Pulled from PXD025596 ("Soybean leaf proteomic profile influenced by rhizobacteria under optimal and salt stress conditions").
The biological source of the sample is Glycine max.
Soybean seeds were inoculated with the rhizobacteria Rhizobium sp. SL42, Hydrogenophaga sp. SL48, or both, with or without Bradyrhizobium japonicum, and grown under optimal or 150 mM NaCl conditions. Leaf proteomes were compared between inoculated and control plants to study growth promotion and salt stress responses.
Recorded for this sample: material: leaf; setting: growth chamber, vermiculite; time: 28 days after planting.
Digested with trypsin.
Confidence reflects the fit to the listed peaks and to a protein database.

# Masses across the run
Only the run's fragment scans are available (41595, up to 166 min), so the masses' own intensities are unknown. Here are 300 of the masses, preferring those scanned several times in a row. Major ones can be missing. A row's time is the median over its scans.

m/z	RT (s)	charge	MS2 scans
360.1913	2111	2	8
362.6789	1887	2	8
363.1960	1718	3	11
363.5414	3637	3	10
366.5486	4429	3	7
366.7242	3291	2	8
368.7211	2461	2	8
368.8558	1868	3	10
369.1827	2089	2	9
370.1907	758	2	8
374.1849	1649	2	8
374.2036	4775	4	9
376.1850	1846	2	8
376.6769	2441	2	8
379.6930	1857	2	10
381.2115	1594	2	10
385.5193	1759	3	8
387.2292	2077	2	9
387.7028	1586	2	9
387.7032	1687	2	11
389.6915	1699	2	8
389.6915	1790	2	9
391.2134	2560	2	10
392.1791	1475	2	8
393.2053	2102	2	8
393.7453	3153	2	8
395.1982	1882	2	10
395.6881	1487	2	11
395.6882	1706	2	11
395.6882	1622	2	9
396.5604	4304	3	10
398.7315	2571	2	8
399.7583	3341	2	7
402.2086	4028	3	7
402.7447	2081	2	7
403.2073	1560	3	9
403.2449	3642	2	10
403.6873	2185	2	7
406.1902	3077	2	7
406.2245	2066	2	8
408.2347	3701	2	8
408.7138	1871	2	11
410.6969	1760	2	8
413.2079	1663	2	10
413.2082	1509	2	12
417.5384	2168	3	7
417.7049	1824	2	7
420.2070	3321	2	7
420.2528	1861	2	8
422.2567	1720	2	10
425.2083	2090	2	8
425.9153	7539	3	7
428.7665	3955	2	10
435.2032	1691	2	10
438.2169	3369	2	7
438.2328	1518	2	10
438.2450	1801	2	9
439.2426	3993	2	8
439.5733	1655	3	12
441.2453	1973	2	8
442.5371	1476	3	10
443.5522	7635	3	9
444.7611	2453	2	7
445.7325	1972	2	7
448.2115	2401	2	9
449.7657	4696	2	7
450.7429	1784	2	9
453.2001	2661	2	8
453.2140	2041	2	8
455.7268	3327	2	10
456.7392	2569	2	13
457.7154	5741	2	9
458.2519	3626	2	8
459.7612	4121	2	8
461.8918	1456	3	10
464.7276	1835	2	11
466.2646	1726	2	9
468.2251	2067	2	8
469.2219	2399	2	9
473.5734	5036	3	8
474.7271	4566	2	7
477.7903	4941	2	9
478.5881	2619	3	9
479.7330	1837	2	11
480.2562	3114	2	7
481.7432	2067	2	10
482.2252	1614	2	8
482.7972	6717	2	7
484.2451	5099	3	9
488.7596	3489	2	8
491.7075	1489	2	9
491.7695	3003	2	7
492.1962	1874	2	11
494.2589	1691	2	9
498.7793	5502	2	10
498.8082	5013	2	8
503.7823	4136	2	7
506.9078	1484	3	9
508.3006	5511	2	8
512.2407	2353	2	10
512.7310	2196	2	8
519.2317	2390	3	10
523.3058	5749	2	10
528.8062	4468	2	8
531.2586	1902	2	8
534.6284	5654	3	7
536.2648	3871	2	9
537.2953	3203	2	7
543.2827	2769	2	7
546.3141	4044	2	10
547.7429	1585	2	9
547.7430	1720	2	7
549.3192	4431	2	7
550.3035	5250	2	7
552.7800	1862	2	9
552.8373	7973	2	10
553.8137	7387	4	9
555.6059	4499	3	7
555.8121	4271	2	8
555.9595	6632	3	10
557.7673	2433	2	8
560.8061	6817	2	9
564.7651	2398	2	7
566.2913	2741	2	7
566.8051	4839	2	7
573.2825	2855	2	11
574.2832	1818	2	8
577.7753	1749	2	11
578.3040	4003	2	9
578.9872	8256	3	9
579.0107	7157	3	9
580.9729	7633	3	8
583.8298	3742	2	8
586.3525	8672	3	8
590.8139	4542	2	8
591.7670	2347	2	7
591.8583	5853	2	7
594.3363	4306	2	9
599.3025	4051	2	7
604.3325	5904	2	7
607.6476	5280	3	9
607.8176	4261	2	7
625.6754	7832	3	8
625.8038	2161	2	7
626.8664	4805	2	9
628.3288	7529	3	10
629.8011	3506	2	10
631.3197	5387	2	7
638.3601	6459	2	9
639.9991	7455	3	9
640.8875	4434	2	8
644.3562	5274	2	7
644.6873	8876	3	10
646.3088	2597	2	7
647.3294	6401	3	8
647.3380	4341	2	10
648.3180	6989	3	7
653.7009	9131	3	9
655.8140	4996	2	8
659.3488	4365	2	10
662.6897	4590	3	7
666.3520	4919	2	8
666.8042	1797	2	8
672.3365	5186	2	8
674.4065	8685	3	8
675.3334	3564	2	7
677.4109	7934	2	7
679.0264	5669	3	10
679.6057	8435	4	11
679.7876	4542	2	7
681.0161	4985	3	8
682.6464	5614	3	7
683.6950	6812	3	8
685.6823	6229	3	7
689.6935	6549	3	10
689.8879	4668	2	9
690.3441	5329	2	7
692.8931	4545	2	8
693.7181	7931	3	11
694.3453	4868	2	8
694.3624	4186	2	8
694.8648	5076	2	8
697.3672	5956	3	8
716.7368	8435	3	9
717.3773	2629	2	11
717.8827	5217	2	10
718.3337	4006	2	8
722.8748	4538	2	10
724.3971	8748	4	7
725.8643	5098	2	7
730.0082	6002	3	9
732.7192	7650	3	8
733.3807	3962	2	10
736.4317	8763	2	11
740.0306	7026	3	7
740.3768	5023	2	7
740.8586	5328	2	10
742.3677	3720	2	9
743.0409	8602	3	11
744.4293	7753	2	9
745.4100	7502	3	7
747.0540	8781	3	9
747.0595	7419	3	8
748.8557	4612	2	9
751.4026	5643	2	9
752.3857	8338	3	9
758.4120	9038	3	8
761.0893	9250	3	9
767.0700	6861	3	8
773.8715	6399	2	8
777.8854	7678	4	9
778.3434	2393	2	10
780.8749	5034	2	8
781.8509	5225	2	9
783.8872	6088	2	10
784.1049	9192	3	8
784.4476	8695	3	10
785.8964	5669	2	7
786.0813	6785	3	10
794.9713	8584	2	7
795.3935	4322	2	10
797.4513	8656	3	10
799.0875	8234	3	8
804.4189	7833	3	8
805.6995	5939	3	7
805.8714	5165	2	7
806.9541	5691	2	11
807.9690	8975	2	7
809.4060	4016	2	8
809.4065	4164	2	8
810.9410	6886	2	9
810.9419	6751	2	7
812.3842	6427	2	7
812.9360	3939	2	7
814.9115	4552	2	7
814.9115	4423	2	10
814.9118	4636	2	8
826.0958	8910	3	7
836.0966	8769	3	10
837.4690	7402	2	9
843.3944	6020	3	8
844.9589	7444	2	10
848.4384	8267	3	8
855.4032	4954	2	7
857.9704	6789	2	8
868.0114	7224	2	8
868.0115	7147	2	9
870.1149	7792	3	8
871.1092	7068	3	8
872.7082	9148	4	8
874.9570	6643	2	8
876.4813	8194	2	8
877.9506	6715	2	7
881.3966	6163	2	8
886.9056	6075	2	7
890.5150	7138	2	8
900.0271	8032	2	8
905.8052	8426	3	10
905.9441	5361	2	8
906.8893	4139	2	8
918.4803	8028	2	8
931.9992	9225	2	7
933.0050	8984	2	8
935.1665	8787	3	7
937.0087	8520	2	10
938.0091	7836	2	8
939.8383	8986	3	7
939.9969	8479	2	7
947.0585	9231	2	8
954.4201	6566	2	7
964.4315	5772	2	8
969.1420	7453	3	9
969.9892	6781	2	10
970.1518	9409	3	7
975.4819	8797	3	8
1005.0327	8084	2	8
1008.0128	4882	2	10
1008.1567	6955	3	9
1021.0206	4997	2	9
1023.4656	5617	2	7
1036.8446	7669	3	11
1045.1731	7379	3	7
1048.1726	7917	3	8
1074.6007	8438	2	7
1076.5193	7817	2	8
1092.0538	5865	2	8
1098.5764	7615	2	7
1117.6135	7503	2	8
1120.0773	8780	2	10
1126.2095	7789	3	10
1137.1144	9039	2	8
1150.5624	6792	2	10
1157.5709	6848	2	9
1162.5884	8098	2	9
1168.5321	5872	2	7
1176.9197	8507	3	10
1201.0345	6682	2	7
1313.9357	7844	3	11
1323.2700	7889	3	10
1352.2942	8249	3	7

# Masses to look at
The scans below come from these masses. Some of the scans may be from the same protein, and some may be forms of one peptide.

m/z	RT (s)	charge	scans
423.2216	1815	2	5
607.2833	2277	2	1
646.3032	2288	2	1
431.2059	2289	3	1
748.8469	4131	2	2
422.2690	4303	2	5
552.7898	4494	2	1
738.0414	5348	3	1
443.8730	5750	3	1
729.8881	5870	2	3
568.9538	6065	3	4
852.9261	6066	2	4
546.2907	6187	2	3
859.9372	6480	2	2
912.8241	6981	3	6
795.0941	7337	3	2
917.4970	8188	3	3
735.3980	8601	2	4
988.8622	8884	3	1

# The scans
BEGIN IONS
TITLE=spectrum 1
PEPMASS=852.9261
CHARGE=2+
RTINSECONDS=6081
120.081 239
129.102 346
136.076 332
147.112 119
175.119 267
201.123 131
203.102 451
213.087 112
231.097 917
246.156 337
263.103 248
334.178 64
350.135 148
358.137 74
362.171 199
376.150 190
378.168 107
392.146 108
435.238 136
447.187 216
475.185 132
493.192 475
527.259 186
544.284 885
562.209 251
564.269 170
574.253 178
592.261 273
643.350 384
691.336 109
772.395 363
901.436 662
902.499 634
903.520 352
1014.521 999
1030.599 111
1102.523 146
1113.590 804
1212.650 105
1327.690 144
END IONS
Suggested sequence: TEFDVVIEEVPSNAR
Reliability: high
From: 50S ribosomal protein L12, chloroplastic (LOC100779891, K7LNW5)
Ions assigned: 175.119 y1 | 246.156 y2 | 544.284 y5 | 643.350 y6 | 772.395 y7 | 901.436 y8 | 1014.521 y9 | 1113.590 y10 | 1212.650 y11 | 1327.690 y12 | 231.097 b2 | 378.168 b3 | 493.192 b4 | 592.261 b5 | 691.336 b6 | 527.259 y5-NH3 | 213.087 b2-H2O | 475.185 b4-H2O | 574.253 b5-H2O | 203.102 a2 | 564.269 a5 | 263.103 int(FD) | 362.171 int(FDV) | 392.146 int(EFD) | 120.081 Imm-F

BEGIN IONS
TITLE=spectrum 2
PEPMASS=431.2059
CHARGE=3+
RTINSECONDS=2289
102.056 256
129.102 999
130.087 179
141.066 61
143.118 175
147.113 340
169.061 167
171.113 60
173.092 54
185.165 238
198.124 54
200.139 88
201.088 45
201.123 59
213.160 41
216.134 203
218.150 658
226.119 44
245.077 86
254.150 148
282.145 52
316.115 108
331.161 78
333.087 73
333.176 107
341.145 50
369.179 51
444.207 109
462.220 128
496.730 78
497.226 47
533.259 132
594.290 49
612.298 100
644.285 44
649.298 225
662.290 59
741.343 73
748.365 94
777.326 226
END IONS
Suggested sequence: EGISKDEAEDAK
Reliability: high
From: 50S ribosomal protein L12, chloroplastic (LOC100779891, K7LNW5)
Ions assigned: 147.113 y1 | 218.150 y2 | 333.176 y3 | 462.220 y4 | 533.259 y5 | 777.326 y7 | 496.730 y9++ | 129.102 y1-H2O | 130.087 y1-NH3 | 200.139 y2-H2O | 201.123 y2-NH3 | 444.207 y4-H2O | 644.285 y6-H2O | 169.061 b2-H2O | 282.145 b3-H2O | 369.179 b4-H2O | 612.298 b6-H2O | 741.343 b7-H2O | 102.056 a1 | 143.118 int(GI-CO) | 171.113 int(GI) | 173.092 int(EA-CO) | 198.124 int(SK-H2O) | 201.088 int(EA) | 216.134 int(SK) | 245.077 int(DE) | 316.115 int(DEA) | 331.161 int(SKD)

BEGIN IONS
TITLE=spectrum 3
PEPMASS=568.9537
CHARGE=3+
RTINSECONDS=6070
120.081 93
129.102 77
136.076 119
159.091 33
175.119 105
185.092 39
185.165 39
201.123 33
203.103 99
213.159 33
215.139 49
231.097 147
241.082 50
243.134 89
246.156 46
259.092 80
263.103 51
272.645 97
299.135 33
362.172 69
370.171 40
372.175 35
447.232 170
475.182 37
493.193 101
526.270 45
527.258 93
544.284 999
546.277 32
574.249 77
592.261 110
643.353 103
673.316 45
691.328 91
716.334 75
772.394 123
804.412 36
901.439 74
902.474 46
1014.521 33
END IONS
The same neutral mass as scan 1, in a different charge state and at about the same time. The peaks in common include that scan's b6, y1, y2, y5, y6, y7, y8 and y9.
Suggested sequence: TEFDVVIEEVPSNAR
Reliability: high
From: 50S ribosomal protein L12, chloroplastic (LOC100779891, K7LNW5)
Ions assigned: 175.119 y1 | 246.156 y2 | 447.232 y4 | 544.284 y5 | 272.645 y5++ | 643.353 y6 | 772.394 y7 | 901.439 y8 | 1014.521 y9 | 231.097 b2 | 493.193 b4 | 592.261 b5 | 691.328 b6 | 804.412 b7 | 526.270 y5-H2O | 527.258 y5-NH3 | 475.182 b4-H2O | 574.249 b5-H2O | 673.316 b6-H2O | 203.103 a2 | 185.092 int(PS) | 185.165 int(VI-CO) | 213.159 int(VI) | 215.139 int(IE-CO) | 241.082 int(EE-H2O) | 243.134 int(IE) | 259.092 int(EE) | 263.103 int(FD) | 299.135 int(PSN) | 362.172 int(FDV) | 370.171 int(PSNA) | 372.175 int(IEE) | 120.081 Imm-F

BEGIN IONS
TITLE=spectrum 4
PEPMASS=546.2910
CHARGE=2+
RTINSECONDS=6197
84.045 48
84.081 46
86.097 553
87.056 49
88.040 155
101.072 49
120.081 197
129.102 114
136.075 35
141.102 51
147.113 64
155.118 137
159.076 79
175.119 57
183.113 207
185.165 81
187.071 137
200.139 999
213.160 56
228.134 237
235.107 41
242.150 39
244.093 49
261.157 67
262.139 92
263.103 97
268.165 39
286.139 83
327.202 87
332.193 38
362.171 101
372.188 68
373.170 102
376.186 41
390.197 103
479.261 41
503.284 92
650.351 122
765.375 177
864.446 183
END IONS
Suggested sequence: NLVDFLQDK
Reliability: high
From: 50S ribosomal protein L12, chloroplastic (LOC100779891, K7LNW5)
Ions assigned: 147.113 y1 | 262.139 y2 | 390.197 y3 | 503.284 y4 | 650.351 y5 | 765.375 y6 | 864.446 y7 | 228.134 b2 | 327.202 b3 | 129.102 y1-H2O | 372.188 y3-H2O | 373.170 y3-NH3 | 87.056 a1 | 200.139 a2 | 185.165 int(LV-CO) | 213.160 int(LV) | 235.107 int(DF-CO) | 242.150 int(LQ) | 244.093 int(QD) | 263.103 int(DF) | 362.171 int(VDF) | 376.186 int(DFL) | 84.045 Imm-Q-NH3 | 84.081 Imm-K-NH3 | 86.097 Imm-L/I | 88.040 Imm-D | 101.072 Imm-Q | 120.081 Imm-F

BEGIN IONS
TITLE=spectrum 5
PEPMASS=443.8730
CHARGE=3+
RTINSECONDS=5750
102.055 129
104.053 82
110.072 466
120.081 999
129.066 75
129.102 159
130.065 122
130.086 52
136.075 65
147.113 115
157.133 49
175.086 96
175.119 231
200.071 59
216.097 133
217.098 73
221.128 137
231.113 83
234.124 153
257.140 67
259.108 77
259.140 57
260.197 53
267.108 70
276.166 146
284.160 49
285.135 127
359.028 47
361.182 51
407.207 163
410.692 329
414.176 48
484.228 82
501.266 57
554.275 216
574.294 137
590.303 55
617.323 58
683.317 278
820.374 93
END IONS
Suggested sequence: NFTFHEFMTR
Reliability: high
From: Fe2OG dioxygenase domain-containing protein (LOC100813145, A0A0R0J536)
Ions assigned: 175.119 y1 | 276.166 y2 | 407.207 y3 | 554.275 y4 | 683.317 y5 | 820.374 y6 | 410.692 y6++ | 484.228 y7++ | 259.140 y2-NH3 | 234.124 a2 | 257.140 int(FH-CO) | 267.108 int(HE) | 285.135 int(FH) | 414.176 int(FHE) | 102.055 Imm-E | 104.053 Imm-M | 110.072 Imm-H | 120.081 Imm-F

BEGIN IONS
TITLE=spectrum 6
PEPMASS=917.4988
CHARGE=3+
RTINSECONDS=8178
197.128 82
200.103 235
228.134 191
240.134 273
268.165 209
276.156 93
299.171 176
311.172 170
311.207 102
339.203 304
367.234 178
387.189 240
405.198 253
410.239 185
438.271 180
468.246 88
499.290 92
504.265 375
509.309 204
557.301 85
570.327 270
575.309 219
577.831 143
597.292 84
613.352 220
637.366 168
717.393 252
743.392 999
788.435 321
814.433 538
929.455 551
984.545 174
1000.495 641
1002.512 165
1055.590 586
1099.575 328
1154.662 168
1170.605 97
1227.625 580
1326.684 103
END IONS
Suggested sequence: LGVSAAAFAPVAVAAGAVGAVADAPAAVEEK
Reliability: high
From: a variant or close relative of 50S ribosomal protein L12, chloroplastic (LOC100779891, K7LNW5)
Ions assigned: 276.156 y2 | 405.198 y3 | 504.265 y4 | 575.309 y5 | 743.392 y7 | 814.433 y8 | 929.455 y9 | 1000.495 y10 | 1099.575 y11 | 1170.605 y12 | 1227.625 y13 | 1326.684 y14 | 499.290 b6 | 570.327 b7 | 717.393 b8 | 788.435 b9 | 984.545 b11 | 1055.590 b12 | 1154.662 b13 | 387.189 y3-H2O | 557.301 y5-H2O | 339.203 b4-H2O | 410.239 b5-H2O | 197.128 int(PV) | 200.103 int(AAG) | 228.134 int(GAV) | 240.134 int(APA) | 268.165 int(APV) | 299.171 int(VAAG) | 311.172 int(APAA) | 367.234 int(PVAV) | 438.271 int(PVAVA) | 468.246 int(PAAVE) | 509.309 int(PVAVAA) | 597.292 int(PAAVEE)

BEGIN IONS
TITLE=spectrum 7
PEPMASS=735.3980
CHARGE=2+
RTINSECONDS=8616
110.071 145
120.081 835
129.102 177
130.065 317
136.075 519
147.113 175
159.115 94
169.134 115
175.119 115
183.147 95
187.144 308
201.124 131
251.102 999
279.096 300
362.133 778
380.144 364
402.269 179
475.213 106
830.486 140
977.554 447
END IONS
Suggested sequence: DYTIFSLIDGVVK
Reliability: high
From: Large ribosomal subunit protein bL27c (LOC100801145, I1LL99)
Ions assigned: 147.113 y1 | 402.269 y4 | 830.486 y8 | 977.554 y9 | 279.096 b2 | 380.144 b3 | 129.102 y1-H2O | 362.133 b3-H2O | 475.213 b4-H2O | 251.102 a2 | 201.124 int(SL) | 120.081 Imm-F | 136.075 Imm-Y

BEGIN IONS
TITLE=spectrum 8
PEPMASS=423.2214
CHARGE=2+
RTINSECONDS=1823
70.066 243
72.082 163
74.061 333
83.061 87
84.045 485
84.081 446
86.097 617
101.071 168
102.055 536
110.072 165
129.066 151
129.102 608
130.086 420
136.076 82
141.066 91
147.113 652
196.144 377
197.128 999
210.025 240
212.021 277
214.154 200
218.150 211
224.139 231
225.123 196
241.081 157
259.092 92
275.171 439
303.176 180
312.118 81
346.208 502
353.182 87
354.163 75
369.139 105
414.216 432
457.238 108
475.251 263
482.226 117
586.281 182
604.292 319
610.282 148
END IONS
Suggested sequence: QLEEAGAK
Reliability: high
From: 50S ribosomal protein L12, chloroplastic (LOC100779891, K7LNW5)
Ions assigned: 147.113 y1 | 218.150 y2 | 275.171 y3 | 346.208 y4 | 475.251 y5 | 604.292 y6 | 129.102 y1-H2O | 130.086 y1-NH3 | 457.238 y5-H2O | 586.281 y6-H2O | 224.139 b2-H2O | 225.123 b2-NH3 | 353.182 b3-H2O | 354.163 b3-NH3 | 482.226 b4-H2O | 610.282 b6-H2O | 101.071 a1 | 214.154 a2 | 414.216 p-H2O++ | 129.066 int(AG) | 241.081 int(EE-H2O) | 259.092 int(EE) | 84.045 Imm-E-H2O | 84.081 Imm-K-NH3 | 86.097 Imm-L/I | 102.055 Imm-E

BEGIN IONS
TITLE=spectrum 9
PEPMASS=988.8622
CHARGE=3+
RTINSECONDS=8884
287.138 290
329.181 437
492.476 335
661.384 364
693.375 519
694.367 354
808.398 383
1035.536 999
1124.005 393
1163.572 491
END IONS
Suggested sequence: TLNLYDILDADKLVLTQGAVDYLNQR
Reliability: low
From: Large ribosomal subunit protein uL4c (LOC100790380, I1JMQ2), if the peptide is right
Ions assigned: 693.375 y5 | 808.398 y6 | 1035.536 y9 | 1163.572 y10 | 329.181 b3 | 287.138 int(TQG)

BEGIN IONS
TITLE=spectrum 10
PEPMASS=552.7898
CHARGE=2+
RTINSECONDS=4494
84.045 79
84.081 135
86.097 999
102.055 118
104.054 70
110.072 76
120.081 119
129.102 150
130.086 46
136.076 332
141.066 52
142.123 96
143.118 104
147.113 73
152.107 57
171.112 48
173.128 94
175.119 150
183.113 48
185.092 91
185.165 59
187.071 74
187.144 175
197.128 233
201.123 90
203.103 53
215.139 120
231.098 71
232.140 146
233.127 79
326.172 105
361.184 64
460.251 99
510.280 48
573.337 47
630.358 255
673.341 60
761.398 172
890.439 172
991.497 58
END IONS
Suggested sequence: LTEMGLVEGR
Reliability: high
From: Fe2OG dioxygenase domain-containing protein (LOC100813145, A0A0R0J536)
Ions assigned: 175.119 y1 | 232.140 y2 | 361.184 y3 | 460.251 y4 | 573.337 y5 | 630.358 y6 | 761.398 y7 | 890.439 y8 | 991.497 y9 | 215.139 b2 | 197.128 b2-H2O | 326.172 b3-H2O | 187.144 a2 | 143.118 int(GL-CO) | 171.112 int(GL) | 187.071 int(EG) | 203.103 int(TE-CO) | 231.098 int(TE) | 84.045 Imm-E-H2O | 86.097 Imm-L/I | 102.055 Imm-E | 104.054 Imm-M

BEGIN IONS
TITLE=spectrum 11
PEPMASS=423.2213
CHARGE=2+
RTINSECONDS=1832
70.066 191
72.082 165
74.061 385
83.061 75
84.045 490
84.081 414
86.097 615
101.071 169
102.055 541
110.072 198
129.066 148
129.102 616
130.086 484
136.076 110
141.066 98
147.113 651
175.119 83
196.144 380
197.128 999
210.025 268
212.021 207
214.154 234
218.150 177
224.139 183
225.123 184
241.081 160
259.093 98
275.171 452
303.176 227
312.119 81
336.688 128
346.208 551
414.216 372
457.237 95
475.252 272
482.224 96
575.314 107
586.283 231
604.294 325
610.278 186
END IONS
Same precursor as scan 8 and at about the same time. The peaks in common include that scan's y1, y2, y3, y4, y5 and y6.
Suggested sequence: QLEEAGAK
Reliability: high
From: 50S ribosomal protein L12, chloroplastic (LOC100779891, K7LNW5)
Ions assigned: 147.113 y1 | 218.150 y2 | 275.171 y3 | 346.208 y4 | 475.252 y5 | 604.294 y6 | 129.102 y1-H2O | 130.086 y1-NH3 | 457.237 y5-H2O | 586.283 y6-H2O | 224.139 b2-H2O | 225.123 b2-NH3 | 482.224 b4-H2O | 610.278 b6-H2O | 101.071 a1 | 214.154 a2 | 414.216 p-H2O++ | 129.066 int(AG) | 241.081 int(EE-H2O) | 259.093 int(EE) | 84.045 Imm-E-H2O | 84.081 Imm-K-NH3 | 86.097 Imm-L/I | 102.055 Imm-E

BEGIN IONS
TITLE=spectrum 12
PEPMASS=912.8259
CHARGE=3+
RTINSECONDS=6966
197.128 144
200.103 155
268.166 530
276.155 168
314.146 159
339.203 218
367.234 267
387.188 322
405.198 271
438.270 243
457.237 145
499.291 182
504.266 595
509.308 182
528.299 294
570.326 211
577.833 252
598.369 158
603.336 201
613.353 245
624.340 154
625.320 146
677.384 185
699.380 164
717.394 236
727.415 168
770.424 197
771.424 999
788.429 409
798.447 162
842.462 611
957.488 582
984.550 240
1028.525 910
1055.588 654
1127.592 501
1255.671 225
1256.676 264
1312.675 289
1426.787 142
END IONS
Suggested sequence: LGVSAAAFAPVAVAAGAGGAVADAPAVVEEK
Reliability: high
From: 50S ribosomal protein L12, chloroplastic (LOC100779891, K7LNW5)
Ions assigned: 276.155 y2 | 405.198 y3 | 504.266 y4 | 603.336 y5 | 771.424 y7 | 842.462 y8 | 957.488 y9 | 1028.525 y10 | 1127.592 y11 | 1312.675 y14 | 499.291 b6 | 570.326 b7 | 717.394 b8 | 788.429 b9 | 984.550 b11 | 1055.588 b12 | 387.188 y3-H2O | 339.203 b4-H2O | 699.380 b8-H2O | 770.424 b9-H2O | 197.128 int(PV) | 200.103 int(AAG) | 268.166 int(APV) | 367.234 int(PVAV) | 438.270 int(PVAVA) | 509.308 int(PVAVAA) | 625.320 int(PAVVEE)

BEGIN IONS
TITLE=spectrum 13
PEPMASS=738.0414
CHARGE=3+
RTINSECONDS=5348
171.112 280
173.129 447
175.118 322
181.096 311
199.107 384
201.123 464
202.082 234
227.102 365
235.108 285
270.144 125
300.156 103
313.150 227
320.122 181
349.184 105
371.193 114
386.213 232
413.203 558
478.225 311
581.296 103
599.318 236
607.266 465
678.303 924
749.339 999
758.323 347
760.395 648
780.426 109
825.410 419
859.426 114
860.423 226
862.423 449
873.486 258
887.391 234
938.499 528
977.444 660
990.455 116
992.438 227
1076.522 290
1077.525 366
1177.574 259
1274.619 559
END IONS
Suggested sequence: GTKPGSAPEIPTVDLAAEESSR
Reliability: high
From: Fe2OG dioxygenase domain-containing protein (LOC100813145, A0A0R0J536)
Ions assigned: 175.118 y1 | 349.184 y3 | 478.225 y4 | 607.266 y5 | 678.303 y6 | 749.339 y7 | 862.423 y8 | 977.444 y9 | 1076.522 y10 | 1177.574 y11 | 1274.619 y12 | 599.318 b7 | 300.156 b7++ | 825.410 b9 | 413.203 b9++ | 938.499 b10 | 270.144 b3-NH3 | 581.296 b7-H2O | 859.426 b18-NH3++ | 171.112 int(PT-CO) | 173.129 int(TV-CO) | 181.096 int(PT-H2O) | 199.107 int(PT) | 201.123 int(TV) | 227.102 int(PE) | 313.150 int(PGSA) | 371.193 int(DLAA) | 1077.525 y10 13C

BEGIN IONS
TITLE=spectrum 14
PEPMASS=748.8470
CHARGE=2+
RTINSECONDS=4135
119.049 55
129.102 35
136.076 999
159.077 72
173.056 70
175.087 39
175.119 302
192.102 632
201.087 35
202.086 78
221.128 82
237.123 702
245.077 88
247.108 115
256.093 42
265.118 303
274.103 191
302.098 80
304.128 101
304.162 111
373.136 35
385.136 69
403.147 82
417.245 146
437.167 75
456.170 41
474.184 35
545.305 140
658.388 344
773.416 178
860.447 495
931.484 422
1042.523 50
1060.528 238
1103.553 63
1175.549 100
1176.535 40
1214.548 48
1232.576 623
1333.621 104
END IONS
Suggested sequence: YTGDEASDLQLER
Reliability: high
From: Tubulin beta chain (LOC100781043, I1MC39)
Ions assigned: 175.119 y1 | 304.162 y2 | 417.245 y3 | 545.305 y4 | 658.388 y5 | 773.416 y6 | 860.447 y7 | 931.484 y8 | 1060.528 y9 | 1175.549 y10 | 1232.576 y11 | 1333.621 y12 | 265.118 b2 | 437.167 b4 | 1042.523 y9-H2O | 247.108 b2-H2O | 304.128 b3-H2O | 237.123 a2 | 159.077 int(TG) | 173.056 int(GD) | 201.087 int(EA) | 245.077 int(DE) | 256.093 int(TGD-H2O) | 274.103 int(TGD) | 302.098 int(GDE) | 373.136 int(GDEA) | 403.147 int(TGDE) | 136.076 Imm-Y

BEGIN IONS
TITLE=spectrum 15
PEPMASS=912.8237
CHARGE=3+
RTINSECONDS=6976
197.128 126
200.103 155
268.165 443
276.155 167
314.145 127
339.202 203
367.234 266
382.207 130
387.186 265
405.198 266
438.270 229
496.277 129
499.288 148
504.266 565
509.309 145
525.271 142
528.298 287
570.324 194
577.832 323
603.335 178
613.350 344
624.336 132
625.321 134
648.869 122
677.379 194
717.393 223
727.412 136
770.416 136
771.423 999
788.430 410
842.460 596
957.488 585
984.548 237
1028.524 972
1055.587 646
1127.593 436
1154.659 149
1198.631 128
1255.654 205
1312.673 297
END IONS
Same precursor as scan 12 and at about the same time. Recurring here: that scan's y4, y5, y7, y8, y9, y10, y11 and y14.
Suggested sequence: LGVSAAAFAPVAVAAGAGGAVADAPAVVEEK
Reliability: high
From: 50S ribosomal protein L12, chloroplastic (LOC100779891, K7LNW5)
Ions assigned: 276.155 y2 | 405.198 y3 | 504.266 y4 | 603.335 y5 | 771.423 y7 | 842.460 y8 | 957.488 y9 | 1028.524 y10 | 1127.593 y11 | 1198.631 y12 | 1255.654 y13 | 1312.673 y14 | 499.288 b6 | 570.324 b7 | 717.393 b8 | 788.430 b9 | 984.548 b11 | 1055.587 b12 | 1154.659 b13 | 387.186 y3-H2O | 339.202 b4-H2O | 770.416 b9-H2O | 197.128 int(PV) | 200.103 int(AAG) | 268.165 int(APV) | 367.234 int(PVAV) | 438.270 int(PVAVA) | 496.277 int(PAVVE) | 509.309 int(PVAVAA) | 625.321 int(PAVVEE)

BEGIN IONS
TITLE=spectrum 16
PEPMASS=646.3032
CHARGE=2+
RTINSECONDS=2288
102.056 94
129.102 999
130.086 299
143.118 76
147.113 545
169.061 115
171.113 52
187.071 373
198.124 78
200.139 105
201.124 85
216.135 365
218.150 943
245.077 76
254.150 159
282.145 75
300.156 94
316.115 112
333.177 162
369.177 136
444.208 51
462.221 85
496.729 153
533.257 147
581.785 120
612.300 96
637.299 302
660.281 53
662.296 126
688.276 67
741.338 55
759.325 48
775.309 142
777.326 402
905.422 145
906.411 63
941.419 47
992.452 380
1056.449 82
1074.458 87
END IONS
The same neutral mass as scan 2, at another charge and at about the same time. Shared peaks include that scan's y1, y2, y3, y4, y5, y7 and y9++.
Suggested sequence: EGISKDEAEDAK
Reliability: high
From: 50S ribosomal protein L12, chloroplastic (LOC100779891, K7LNW5)
Ions assigned: 147.113 y1 | 218.150 y2 | 333.177 y3 | 462.221 y4 | 533.257 y5 | 662.296 y6 | 777.326 y7 | 905.422 y8 | 992.452 y9 | 496.729 y9++ | 581.785 y11++ | 187.071 b2 | 300.156 b3 | 1074.458 b10 | 129.102 y1-H2O | 130.086 y1-NH3 | 200.139 y2-H2O | 201.124 y2-NH3 | 444.208 y4-H2O | 169.061 b2-H2O | 282.145 b3-H2O | 369.177 b4-H2O | 612.300 b6-H2O | 741.338 b7-H2O | 941.419 b9-H2O | 1056.449 b10-H2O | 102.056 a1 | 637.299 p-H2O++ | 143.118 int(GI-CO) | 171.113 int(GI) | 198.124 int(SK-H2O) | 216.135 int(SK) | 245.077 int(DE) | 316.115 int(DEA)

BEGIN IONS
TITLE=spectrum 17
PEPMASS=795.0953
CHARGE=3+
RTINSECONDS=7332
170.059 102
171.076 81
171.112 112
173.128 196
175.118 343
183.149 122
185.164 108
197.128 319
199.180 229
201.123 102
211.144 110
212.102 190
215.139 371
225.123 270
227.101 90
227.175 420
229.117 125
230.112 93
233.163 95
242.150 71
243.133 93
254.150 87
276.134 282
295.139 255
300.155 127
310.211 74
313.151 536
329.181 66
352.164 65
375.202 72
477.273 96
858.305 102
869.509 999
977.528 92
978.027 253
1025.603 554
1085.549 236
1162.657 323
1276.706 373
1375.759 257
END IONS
Suggested sequence: AASTVGFFQVVNHGVPEELLLR
Reliability: fairly high
From: Fe2OG dioxygenase domain-containing protein (LOC100813145, A0A0R0J536)
Ions assigned: 175.118 y1 | 869.509 y7 | 1025.603 y9 | 1162.657 y10 | 1276.706 y11 | 1375.759 y12 | 977.528 y17++ | 230.112 b3 | 212.102 b3-H2O | 313.151 b4-H2O | 173.128 int(TV-CO) | 197.128 int(VP) | 199.180 int(LL-CO) | 201.123 int(TV) | 215.139 int(EL-CO) | 225.123 int(EL-H2O) | 227.101 int(PE) | 227.175 int(LL) | 243.133 int(EL) | 254.150 int(GVP) | 276.134 int(FQ) | 352.164 int(GFF) | 375.202 int(FQV)

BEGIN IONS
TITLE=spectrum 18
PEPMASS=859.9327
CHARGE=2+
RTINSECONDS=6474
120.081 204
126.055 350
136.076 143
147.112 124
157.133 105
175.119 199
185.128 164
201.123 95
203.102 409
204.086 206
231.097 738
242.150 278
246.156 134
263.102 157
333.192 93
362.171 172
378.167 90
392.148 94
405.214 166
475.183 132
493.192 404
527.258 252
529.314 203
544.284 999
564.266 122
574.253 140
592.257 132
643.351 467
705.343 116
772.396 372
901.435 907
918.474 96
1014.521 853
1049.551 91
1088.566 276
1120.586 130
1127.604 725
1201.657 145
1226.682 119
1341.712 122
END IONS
Suggested sequence: TEFDVLIEEVPSNAR
Reliability: high
From: a variant or close relative of 50S ribosomal protein L12, chloroplastic (LOC100779891, K7LNW5)
Ions assigned: 175.119 y1 | 246.156 y2 | 544.284 y5 | 643.351 y6 | 772.396 y7 | 901.435 y8 | 1014.521 y9 | 1127.604 y10 | 1226.682 y11 | 1341.712 y12 | 231.097 b2 | 378.167 b3 | 493.192 b4 | 592.257 b5 | 705.343 b6 | 527.258 y5-NH3 | 475.183 b4-H2O | 574.253 b5-H2O | 203.102 a2 | 564.266 a5 | 263.102 int(FD) | 362.171 int(FDV) | 392.148 int(EFD) | 120.081 Imm-F

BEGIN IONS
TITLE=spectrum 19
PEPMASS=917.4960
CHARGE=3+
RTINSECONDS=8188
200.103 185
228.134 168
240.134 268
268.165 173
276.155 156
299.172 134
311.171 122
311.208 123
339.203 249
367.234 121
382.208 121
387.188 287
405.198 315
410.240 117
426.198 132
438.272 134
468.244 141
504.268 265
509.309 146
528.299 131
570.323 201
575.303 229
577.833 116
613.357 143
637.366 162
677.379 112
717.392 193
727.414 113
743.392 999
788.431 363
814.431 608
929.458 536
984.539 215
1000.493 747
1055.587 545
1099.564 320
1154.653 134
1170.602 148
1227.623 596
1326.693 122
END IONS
Same precursor as scan 6 and at about the same time. The peaks in common include that scan's y7, y8, y9, y10, y11, y12, y13 and y14.
Suggested sequence: LGVSAAAFAPVAVAAGAVGAVADAPAAVEEK
Reliability: high
From: a variant or close relative of 50S ribosomal protein L12, chloroplastic (LOC100779891, K7LNW5)
Ions assigned: 276.155 y2 | 405.198 y3 | 504.268 y4 | 575.303 y5 | 743.392 y7 | 814.431 y8 | 929.458 y9 | 1000.493 y10 | 1099.564 y11 | 1170.602 y12 | 1227.623 y13 | 1326.693 y14 | 570.323 b7 | 717.392 b8 | 788.431 b9 | 1055.587 b12 | 1154.653 b13 | 387.188 y3-H2O | 339.203 b4-H2O | 410.240 b5-H2O | 200.103 int(AAG) | 228.134 int(GAV) | 240.134 int(APA) | 268.165 int(APV) | 299.172 int(VAAG) | 311.171 int(APAA) | 367.234 int(PVAV) | 438.272 int(PVAVA) | 468.244 int(PAAVE) | 509.309 int(PVAVAA)

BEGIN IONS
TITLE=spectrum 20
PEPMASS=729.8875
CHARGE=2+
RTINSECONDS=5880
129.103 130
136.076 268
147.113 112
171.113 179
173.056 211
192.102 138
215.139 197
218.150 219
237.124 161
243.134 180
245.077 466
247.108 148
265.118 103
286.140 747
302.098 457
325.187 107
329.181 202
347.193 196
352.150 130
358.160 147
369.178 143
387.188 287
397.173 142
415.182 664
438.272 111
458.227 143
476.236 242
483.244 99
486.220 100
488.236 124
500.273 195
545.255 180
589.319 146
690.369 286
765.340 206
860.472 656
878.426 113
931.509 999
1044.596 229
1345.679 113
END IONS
Suggested sequence: LGDEIAGLTLEEAK
Reliability: high
From: 50S ribosomal protein L12, chloroplastic (LOC100779891, K7LNW5)
Ions assigned: 147.113 y1 | 218.150 y2 | 347.193 y3 | 476.236 y4 | 589.319 y5 | 690.369 y6 | 860.472 y8 | 931.509 y9 | 1044.596 y10 | 1345.679 y13 | 171.113 b2 | 286.140 b3 | 415.182 b4 | 129.103 y1-H2O | 329.181 y3-H2O | 458.227 y4-H2O | 397.173 b4-H2O | 387.188 a4 | 173.056 int(GD) | 215.139 int(LT) | 243.134 int(EI) | 245.077 int(DE) | 302.098 int(GDE) | 358.160 int(DEI)

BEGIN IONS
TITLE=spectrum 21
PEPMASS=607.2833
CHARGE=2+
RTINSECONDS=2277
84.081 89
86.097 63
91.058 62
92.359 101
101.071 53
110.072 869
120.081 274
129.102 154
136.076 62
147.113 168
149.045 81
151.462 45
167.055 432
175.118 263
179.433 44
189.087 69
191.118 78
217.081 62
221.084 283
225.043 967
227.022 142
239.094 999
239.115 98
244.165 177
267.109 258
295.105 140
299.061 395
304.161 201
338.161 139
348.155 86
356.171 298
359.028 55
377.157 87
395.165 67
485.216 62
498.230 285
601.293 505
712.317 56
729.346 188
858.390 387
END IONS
Suggested sequence: AFHEQPAEER
Reliability: high
From: Fe2OG dioxygenase domain-containing protein (LOC100813145, A0A0R0J536)
Ions assigned: 175.118 y1 | 304.161 y2 | 601.293 y5 | 729.346 y6 | 858.390 y7 | 498.230 y8++ | 356.171 b3 | 485.216 b4 | 338.161 b3-H2O | 191.118 a2 | 239.115 int(HE-CO) | 267.109 int(HE) | 377.157 int(HEQ-H2O) | 395.165 int(HEQ) | 101.071 Imm-Q | 110.072 Imm-H | 120.081 Imm-F

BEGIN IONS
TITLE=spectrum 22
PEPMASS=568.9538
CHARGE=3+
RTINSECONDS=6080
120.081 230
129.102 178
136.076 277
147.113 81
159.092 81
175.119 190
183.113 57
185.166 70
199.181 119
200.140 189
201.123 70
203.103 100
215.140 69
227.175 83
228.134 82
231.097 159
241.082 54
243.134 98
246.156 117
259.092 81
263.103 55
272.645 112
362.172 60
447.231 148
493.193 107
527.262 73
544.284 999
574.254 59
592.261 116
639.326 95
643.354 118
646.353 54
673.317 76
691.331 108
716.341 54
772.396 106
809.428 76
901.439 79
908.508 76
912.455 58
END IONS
The same precursor as scan 3 and at about the same time. The peaks in common include scan 3's y1, y2, y4, y5, y5++, y6, y7 and y8.
Suggested sequence: TEFDVVIEEVPSNAR
Reliability: high
From: 50S ribosomal protein L12, chloroplastic (LOC100779891, K7LNW5)
Ions assigned: 175.119 y1 | 246.156 y2 | 447.231 y4 | 544.284 y5 | 272.645 y5++ | 643.354 y6 | 772.396 y7 | 901.439 y8 | 231.097 b2 | 493.193 b4 | 592.261 b5 | 691.331 b6 | 527.262 y5-NH3 | 574.254 b5-H2O | 673.317 b6-H2O | 203.103 a2 | 215.140 int(IE-CO) | 241.082 int(EE-H2O) | 243.134 int(IE) | 259.092 int(EE) | 263.103 int(FD) | 362.172 int(FDV) | 120.081 Imm-F

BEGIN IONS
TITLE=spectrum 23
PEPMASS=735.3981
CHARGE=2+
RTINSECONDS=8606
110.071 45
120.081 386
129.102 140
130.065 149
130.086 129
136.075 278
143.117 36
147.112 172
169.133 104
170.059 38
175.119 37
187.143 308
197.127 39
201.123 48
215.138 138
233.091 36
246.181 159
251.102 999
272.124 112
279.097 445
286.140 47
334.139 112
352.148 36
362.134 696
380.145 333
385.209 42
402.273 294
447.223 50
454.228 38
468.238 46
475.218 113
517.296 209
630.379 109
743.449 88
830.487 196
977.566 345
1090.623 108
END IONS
Same precursor as scan 7 and at about the same time. Shared peaks include that scan's b2, b3, y1, y4 and y9.
Suggested sequence: DYTIFSLIDGVVK
Reliability: high
From: Large ribosomal subunit protein bL27c (LOC100801145, I1LL99)
Ions assigned: 147.112 y1 | 246.181 y2 | 402.273 y4 | 517.296 y5 | 630.379 y6 | 977.566 y9 | 279.097 b2 | 380.145 b3 | 129.102 y1-H2O | 130.086 y1-NH3 | 362.134 b3-H2O | 475.218 b4-H2O | 251.102 a2 | 352.148 a3 | 187.143 int(TI-CO) | 197.127 int(TI-H2O) | 201.123 int(SL) | 215.138 int(TI) | 272.124 int(DGV) | 286.140 int(IDG) | 385.209 int(IDGV) | 120.081 Imm-F | 136.075 Imm-Y

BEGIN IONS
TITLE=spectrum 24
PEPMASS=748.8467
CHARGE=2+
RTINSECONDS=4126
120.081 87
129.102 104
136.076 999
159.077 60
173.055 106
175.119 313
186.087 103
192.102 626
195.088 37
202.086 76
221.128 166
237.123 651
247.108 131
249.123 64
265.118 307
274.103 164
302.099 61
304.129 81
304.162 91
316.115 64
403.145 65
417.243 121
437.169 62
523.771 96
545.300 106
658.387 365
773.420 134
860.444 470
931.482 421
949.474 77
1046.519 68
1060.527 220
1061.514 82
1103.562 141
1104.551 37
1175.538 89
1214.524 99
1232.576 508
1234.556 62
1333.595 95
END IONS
Same precursor as scan 14 and at about the same time. Recurring here: scan 14's y4, y5, y6, y7, y8, y9, y10 and y11.
Suggested sequence: YTGDEASDLQLER
Reliability: high
From: Tubulin beta chain (LOC100781043, I1MC39)
Ions assigned: 175.119 y1 | 304.162 y2 | 417.243 y3 | 545.300 y4 | 658.387 y5 | 773.420 y6 | 860.444 y7 | 931.482 y8 | 1060.527 y9 | 1175.538 y10 | 1232.576 y11 | 265.118 b2 | 437.169 b4 | 247.108 b2-H2O | 304.129 b3-H2O | 237.123 a2 | 159.077 int(TG) | 173.055 int(GD) | 274.103 int(TGD) | 302.099 int(GDE) | 316.115 int(DEA) | 403.145 int(TGDE) | 136.076 Imm-Y

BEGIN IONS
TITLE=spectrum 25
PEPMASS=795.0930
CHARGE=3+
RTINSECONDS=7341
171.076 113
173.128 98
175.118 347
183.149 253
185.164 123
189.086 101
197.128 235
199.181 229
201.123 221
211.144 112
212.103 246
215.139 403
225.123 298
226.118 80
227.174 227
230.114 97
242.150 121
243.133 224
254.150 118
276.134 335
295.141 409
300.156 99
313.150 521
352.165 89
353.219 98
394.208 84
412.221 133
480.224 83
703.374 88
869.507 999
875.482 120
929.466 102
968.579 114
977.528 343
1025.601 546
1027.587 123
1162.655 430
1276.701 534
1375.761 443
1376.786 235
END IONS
Same precursor as scan 17 and at about the same time. The peaks in common include that scan's b3, y1, y7, y9, y10, y11, y12 and y17++.
Suggested sequence: AASTVGFFQVVNHGVPEELLLR
Reliability: fairly high
From: Fe2OG dioxygenase domain-containing protein (LOC100813145, A0A0R0J536)
Ions assigned: 175.118 y1 | 869.507 y7 | 968.579 y8 | 1025.601 y9 | 1162.655 y10 | 1276.701 y11 | 1375.761 y12 | 875.482 y15++ | 977.528 y17++ | 230.114 b3 | 212.103 b3-H2O | 313.150 b4-H2O | 412.221 b5-H2O | 171.076 int(ST-H2O) | 173.128 int(TV-CO) | 189.086 int(ST) | 197.128 int(VP) | 199.181 int(LL-CO) | 201.123 int(TV) | 215.139 int(EL-CO) | 225.123 int(EL-H2O) | 227.174 int(LL) | 243.133 int(EL) | 254.150 int(GVP) | 276.134 int(FQ) | 295.141 int(FF) | 352.165 int(GFF) | 480.224 int(GFFQ)

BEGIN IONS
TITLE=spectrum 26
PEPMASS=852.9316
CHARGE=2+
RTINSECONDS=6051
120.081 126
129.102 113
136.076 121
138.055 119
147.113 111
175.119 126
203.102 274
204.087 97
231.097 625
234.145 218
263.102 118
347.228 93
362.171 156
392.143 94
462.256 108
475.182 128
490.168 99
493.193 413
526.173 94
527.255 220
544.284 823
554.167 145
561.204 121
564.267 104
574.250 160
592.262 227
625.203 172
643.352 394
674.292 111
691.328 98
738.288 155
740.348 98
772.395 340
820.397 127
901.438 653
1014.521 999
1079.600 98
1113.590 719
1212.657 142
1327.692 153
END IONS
Same neutral mass as scan 22, at another charge and at about the same time. Shared peaks include that scan's b4, b5, b6, y1, y5, y6, y7 and y8.
Suggested sequence: TEFDVVIEEVPSNAR
Reliability: fairly high
From: 50S ribosomal protein L12, chloroplastic (LOC100779891, K7LNW5)
Ions assigned: 175.119 y1 | 544.284 y5 | 643.352 y6 | 772.395 y7 | 901.438 y8 | 1014.521 y9 | 1113.590 y10 | 1212.657 y11 | 1327.692 y12 | 231.097 b2 | 493.193 b4 | 592.262 b5 | 691.328 b6 | 527.255 y5-NH3 | 475.182 b4-H2O | 574.250 b5-H2O | 203.102 a2 | 564.267 a5 | 263.102 int(FD) | 362.171 int(FDV) | 392.143 int(EFD) | 120.081 Imm-F

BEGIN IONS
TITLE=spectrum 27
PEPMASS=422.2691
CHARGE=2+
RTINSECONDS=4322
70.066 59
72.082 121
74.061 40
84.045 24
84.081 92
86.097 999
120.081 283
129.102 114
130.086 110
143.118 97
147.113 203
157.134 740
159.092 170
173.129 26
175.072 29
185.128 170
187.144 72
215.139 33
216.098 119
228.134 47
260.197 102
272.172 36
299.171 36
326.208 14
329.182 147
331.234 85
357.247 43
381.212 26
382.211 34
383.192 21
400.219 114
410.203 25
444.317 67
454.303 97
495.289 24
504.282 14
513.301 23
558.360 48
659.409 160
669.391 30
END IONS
Suggested sequence: ALTNLALK
Reliability: high
From: 50S ribosomal protein L12, chloroplastic (LOC100779891, K7LNW5)
Ions assigned: 147.113 y1 | 260.197 y2 | 331.234 y3 | 444.317 y4 | 558.360 y5 | 659.409 y6 | 185.128 b2 | 400.219 b4 | 513.301 b5 | 129.102 y1-H2O | 130.086 y1-NH3 | 382.211 b4-H2O | 383.192 b4-NH3 | 495.289 b5-H2O | 157.134 a2 | 187.144 int(LT-CO) | 215.139 int(LT) | 216.098 int(TN) | 228.134 int(NL) | 299.171 int(NLA) | 329.182 int(LTN) | 74.061 Imm-T | 84.081 Imm-K-NH3 | 86.097 Imm-L/I

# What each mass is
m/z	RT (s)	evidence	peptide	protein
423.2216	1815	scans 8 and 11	QLEEAGAK	50S ribosomal protein L12, chloroplastic (K7LNW5)
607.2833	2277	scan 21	AFHEQPAEER	Fe2OG dioxygenase domain-containing protein (A0A0R0J536)
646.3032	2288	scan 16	EGISKDEAEDAK	50S ribosomal protein L12, chloroplastic (K7LNW5)
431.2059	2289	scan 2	EGISKDEAEDAK	50S ribosomal protein L12, chloroplastic (K7LNW5)
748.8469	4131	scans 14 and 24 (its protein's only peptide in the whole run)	YTGDEASDLQLER	Tubulin beta chain (I1MC39) (rests on one peptide)
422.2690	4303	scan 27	ALTNLALK	50S ribosomal protein L12, chloroplastic (K7LNW5)
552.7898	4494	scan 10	LTEMGLVEGR	Fe2OG dioxygenase domain-containing protein (A0A0R0J536)
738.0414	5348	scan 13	GTKPGSAPEIPTVDLAAEESSR	Fe2OG dioxygenase domain-containing protein (A0A0R0J536)
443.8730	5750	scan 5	NFTFHEFMTR	Fe2OG dioxygenase domain-containing protein (A0A0R0J536)
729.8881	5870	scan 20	LGDEIAGLTLEEAK	50S ribosomal protein L12, chloroplastic (K7LNW5)
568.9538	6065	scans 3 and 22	TEFDVVIEEVPSNAR	50S ribosomal protein L12, chloroplastic (K7LNW5)
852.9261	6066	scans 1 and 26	TEFDVVIEEVPSNAR	50S ribosomal protein L12, chloroplastic (K7LNW5)
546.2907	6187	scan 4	NLVDFLQDK	50S ribosomal protein L12, chloroplastic (K7LNW5)
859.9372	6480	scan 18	TEFDVLIEEVPSNAR	a variant or close relative of 50S ribosomal protein L12, chloroplastic (K7LNW5)
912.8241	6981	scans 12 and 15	LGVSAAAFAPVAVAAGAGGAVADAPAVVEEK	50S ribosomal protein L12, chloroplastic (K7LNW5)
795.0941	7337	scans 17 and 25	AASTVGFFQVVNHGVPEELLLR	Fe2OG dioxygenase domain-containing protein (A0A0R0J536)
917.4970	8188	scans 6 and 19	LGVSAAAFAPVAVAAGAVGAVADAPAAVEEK	a variant or close relative of 50S ribosomal protein L12, chloroplastic (K7LNW5)
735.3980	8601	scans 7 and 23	DYTIFSLIDGVVK	Large ribosomal subunit protein bL27c (I1LL99)
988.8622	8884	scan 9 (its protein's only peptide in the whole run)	TLNLYDILDADKLVLTQGAVDYLNQR (uncertain)	Large ribosomal subunit protein uL4c (I1JMQ2), if the peptide is right (rests on one peptide)

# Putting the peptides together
- Scans 1, 2, 3, 4, 6, 8, 11, 12, 15, 16, 18, 19, 20, 22, 26 and 27: 9 peptides of 50S ribosomal protein L12, chloroplastic (LOC100779891, K7LNW5) or of its close relatives.
- Scans 5, 10, 13, 17, 21 and 25: 5 peptides of Fe2OG dioxygenase domain-containing protein (LOC100813145, A0A0R0J536). These scans cover residues 90-111, 121-142, 149-158, 241-250 and 372-381 of its 398 residues.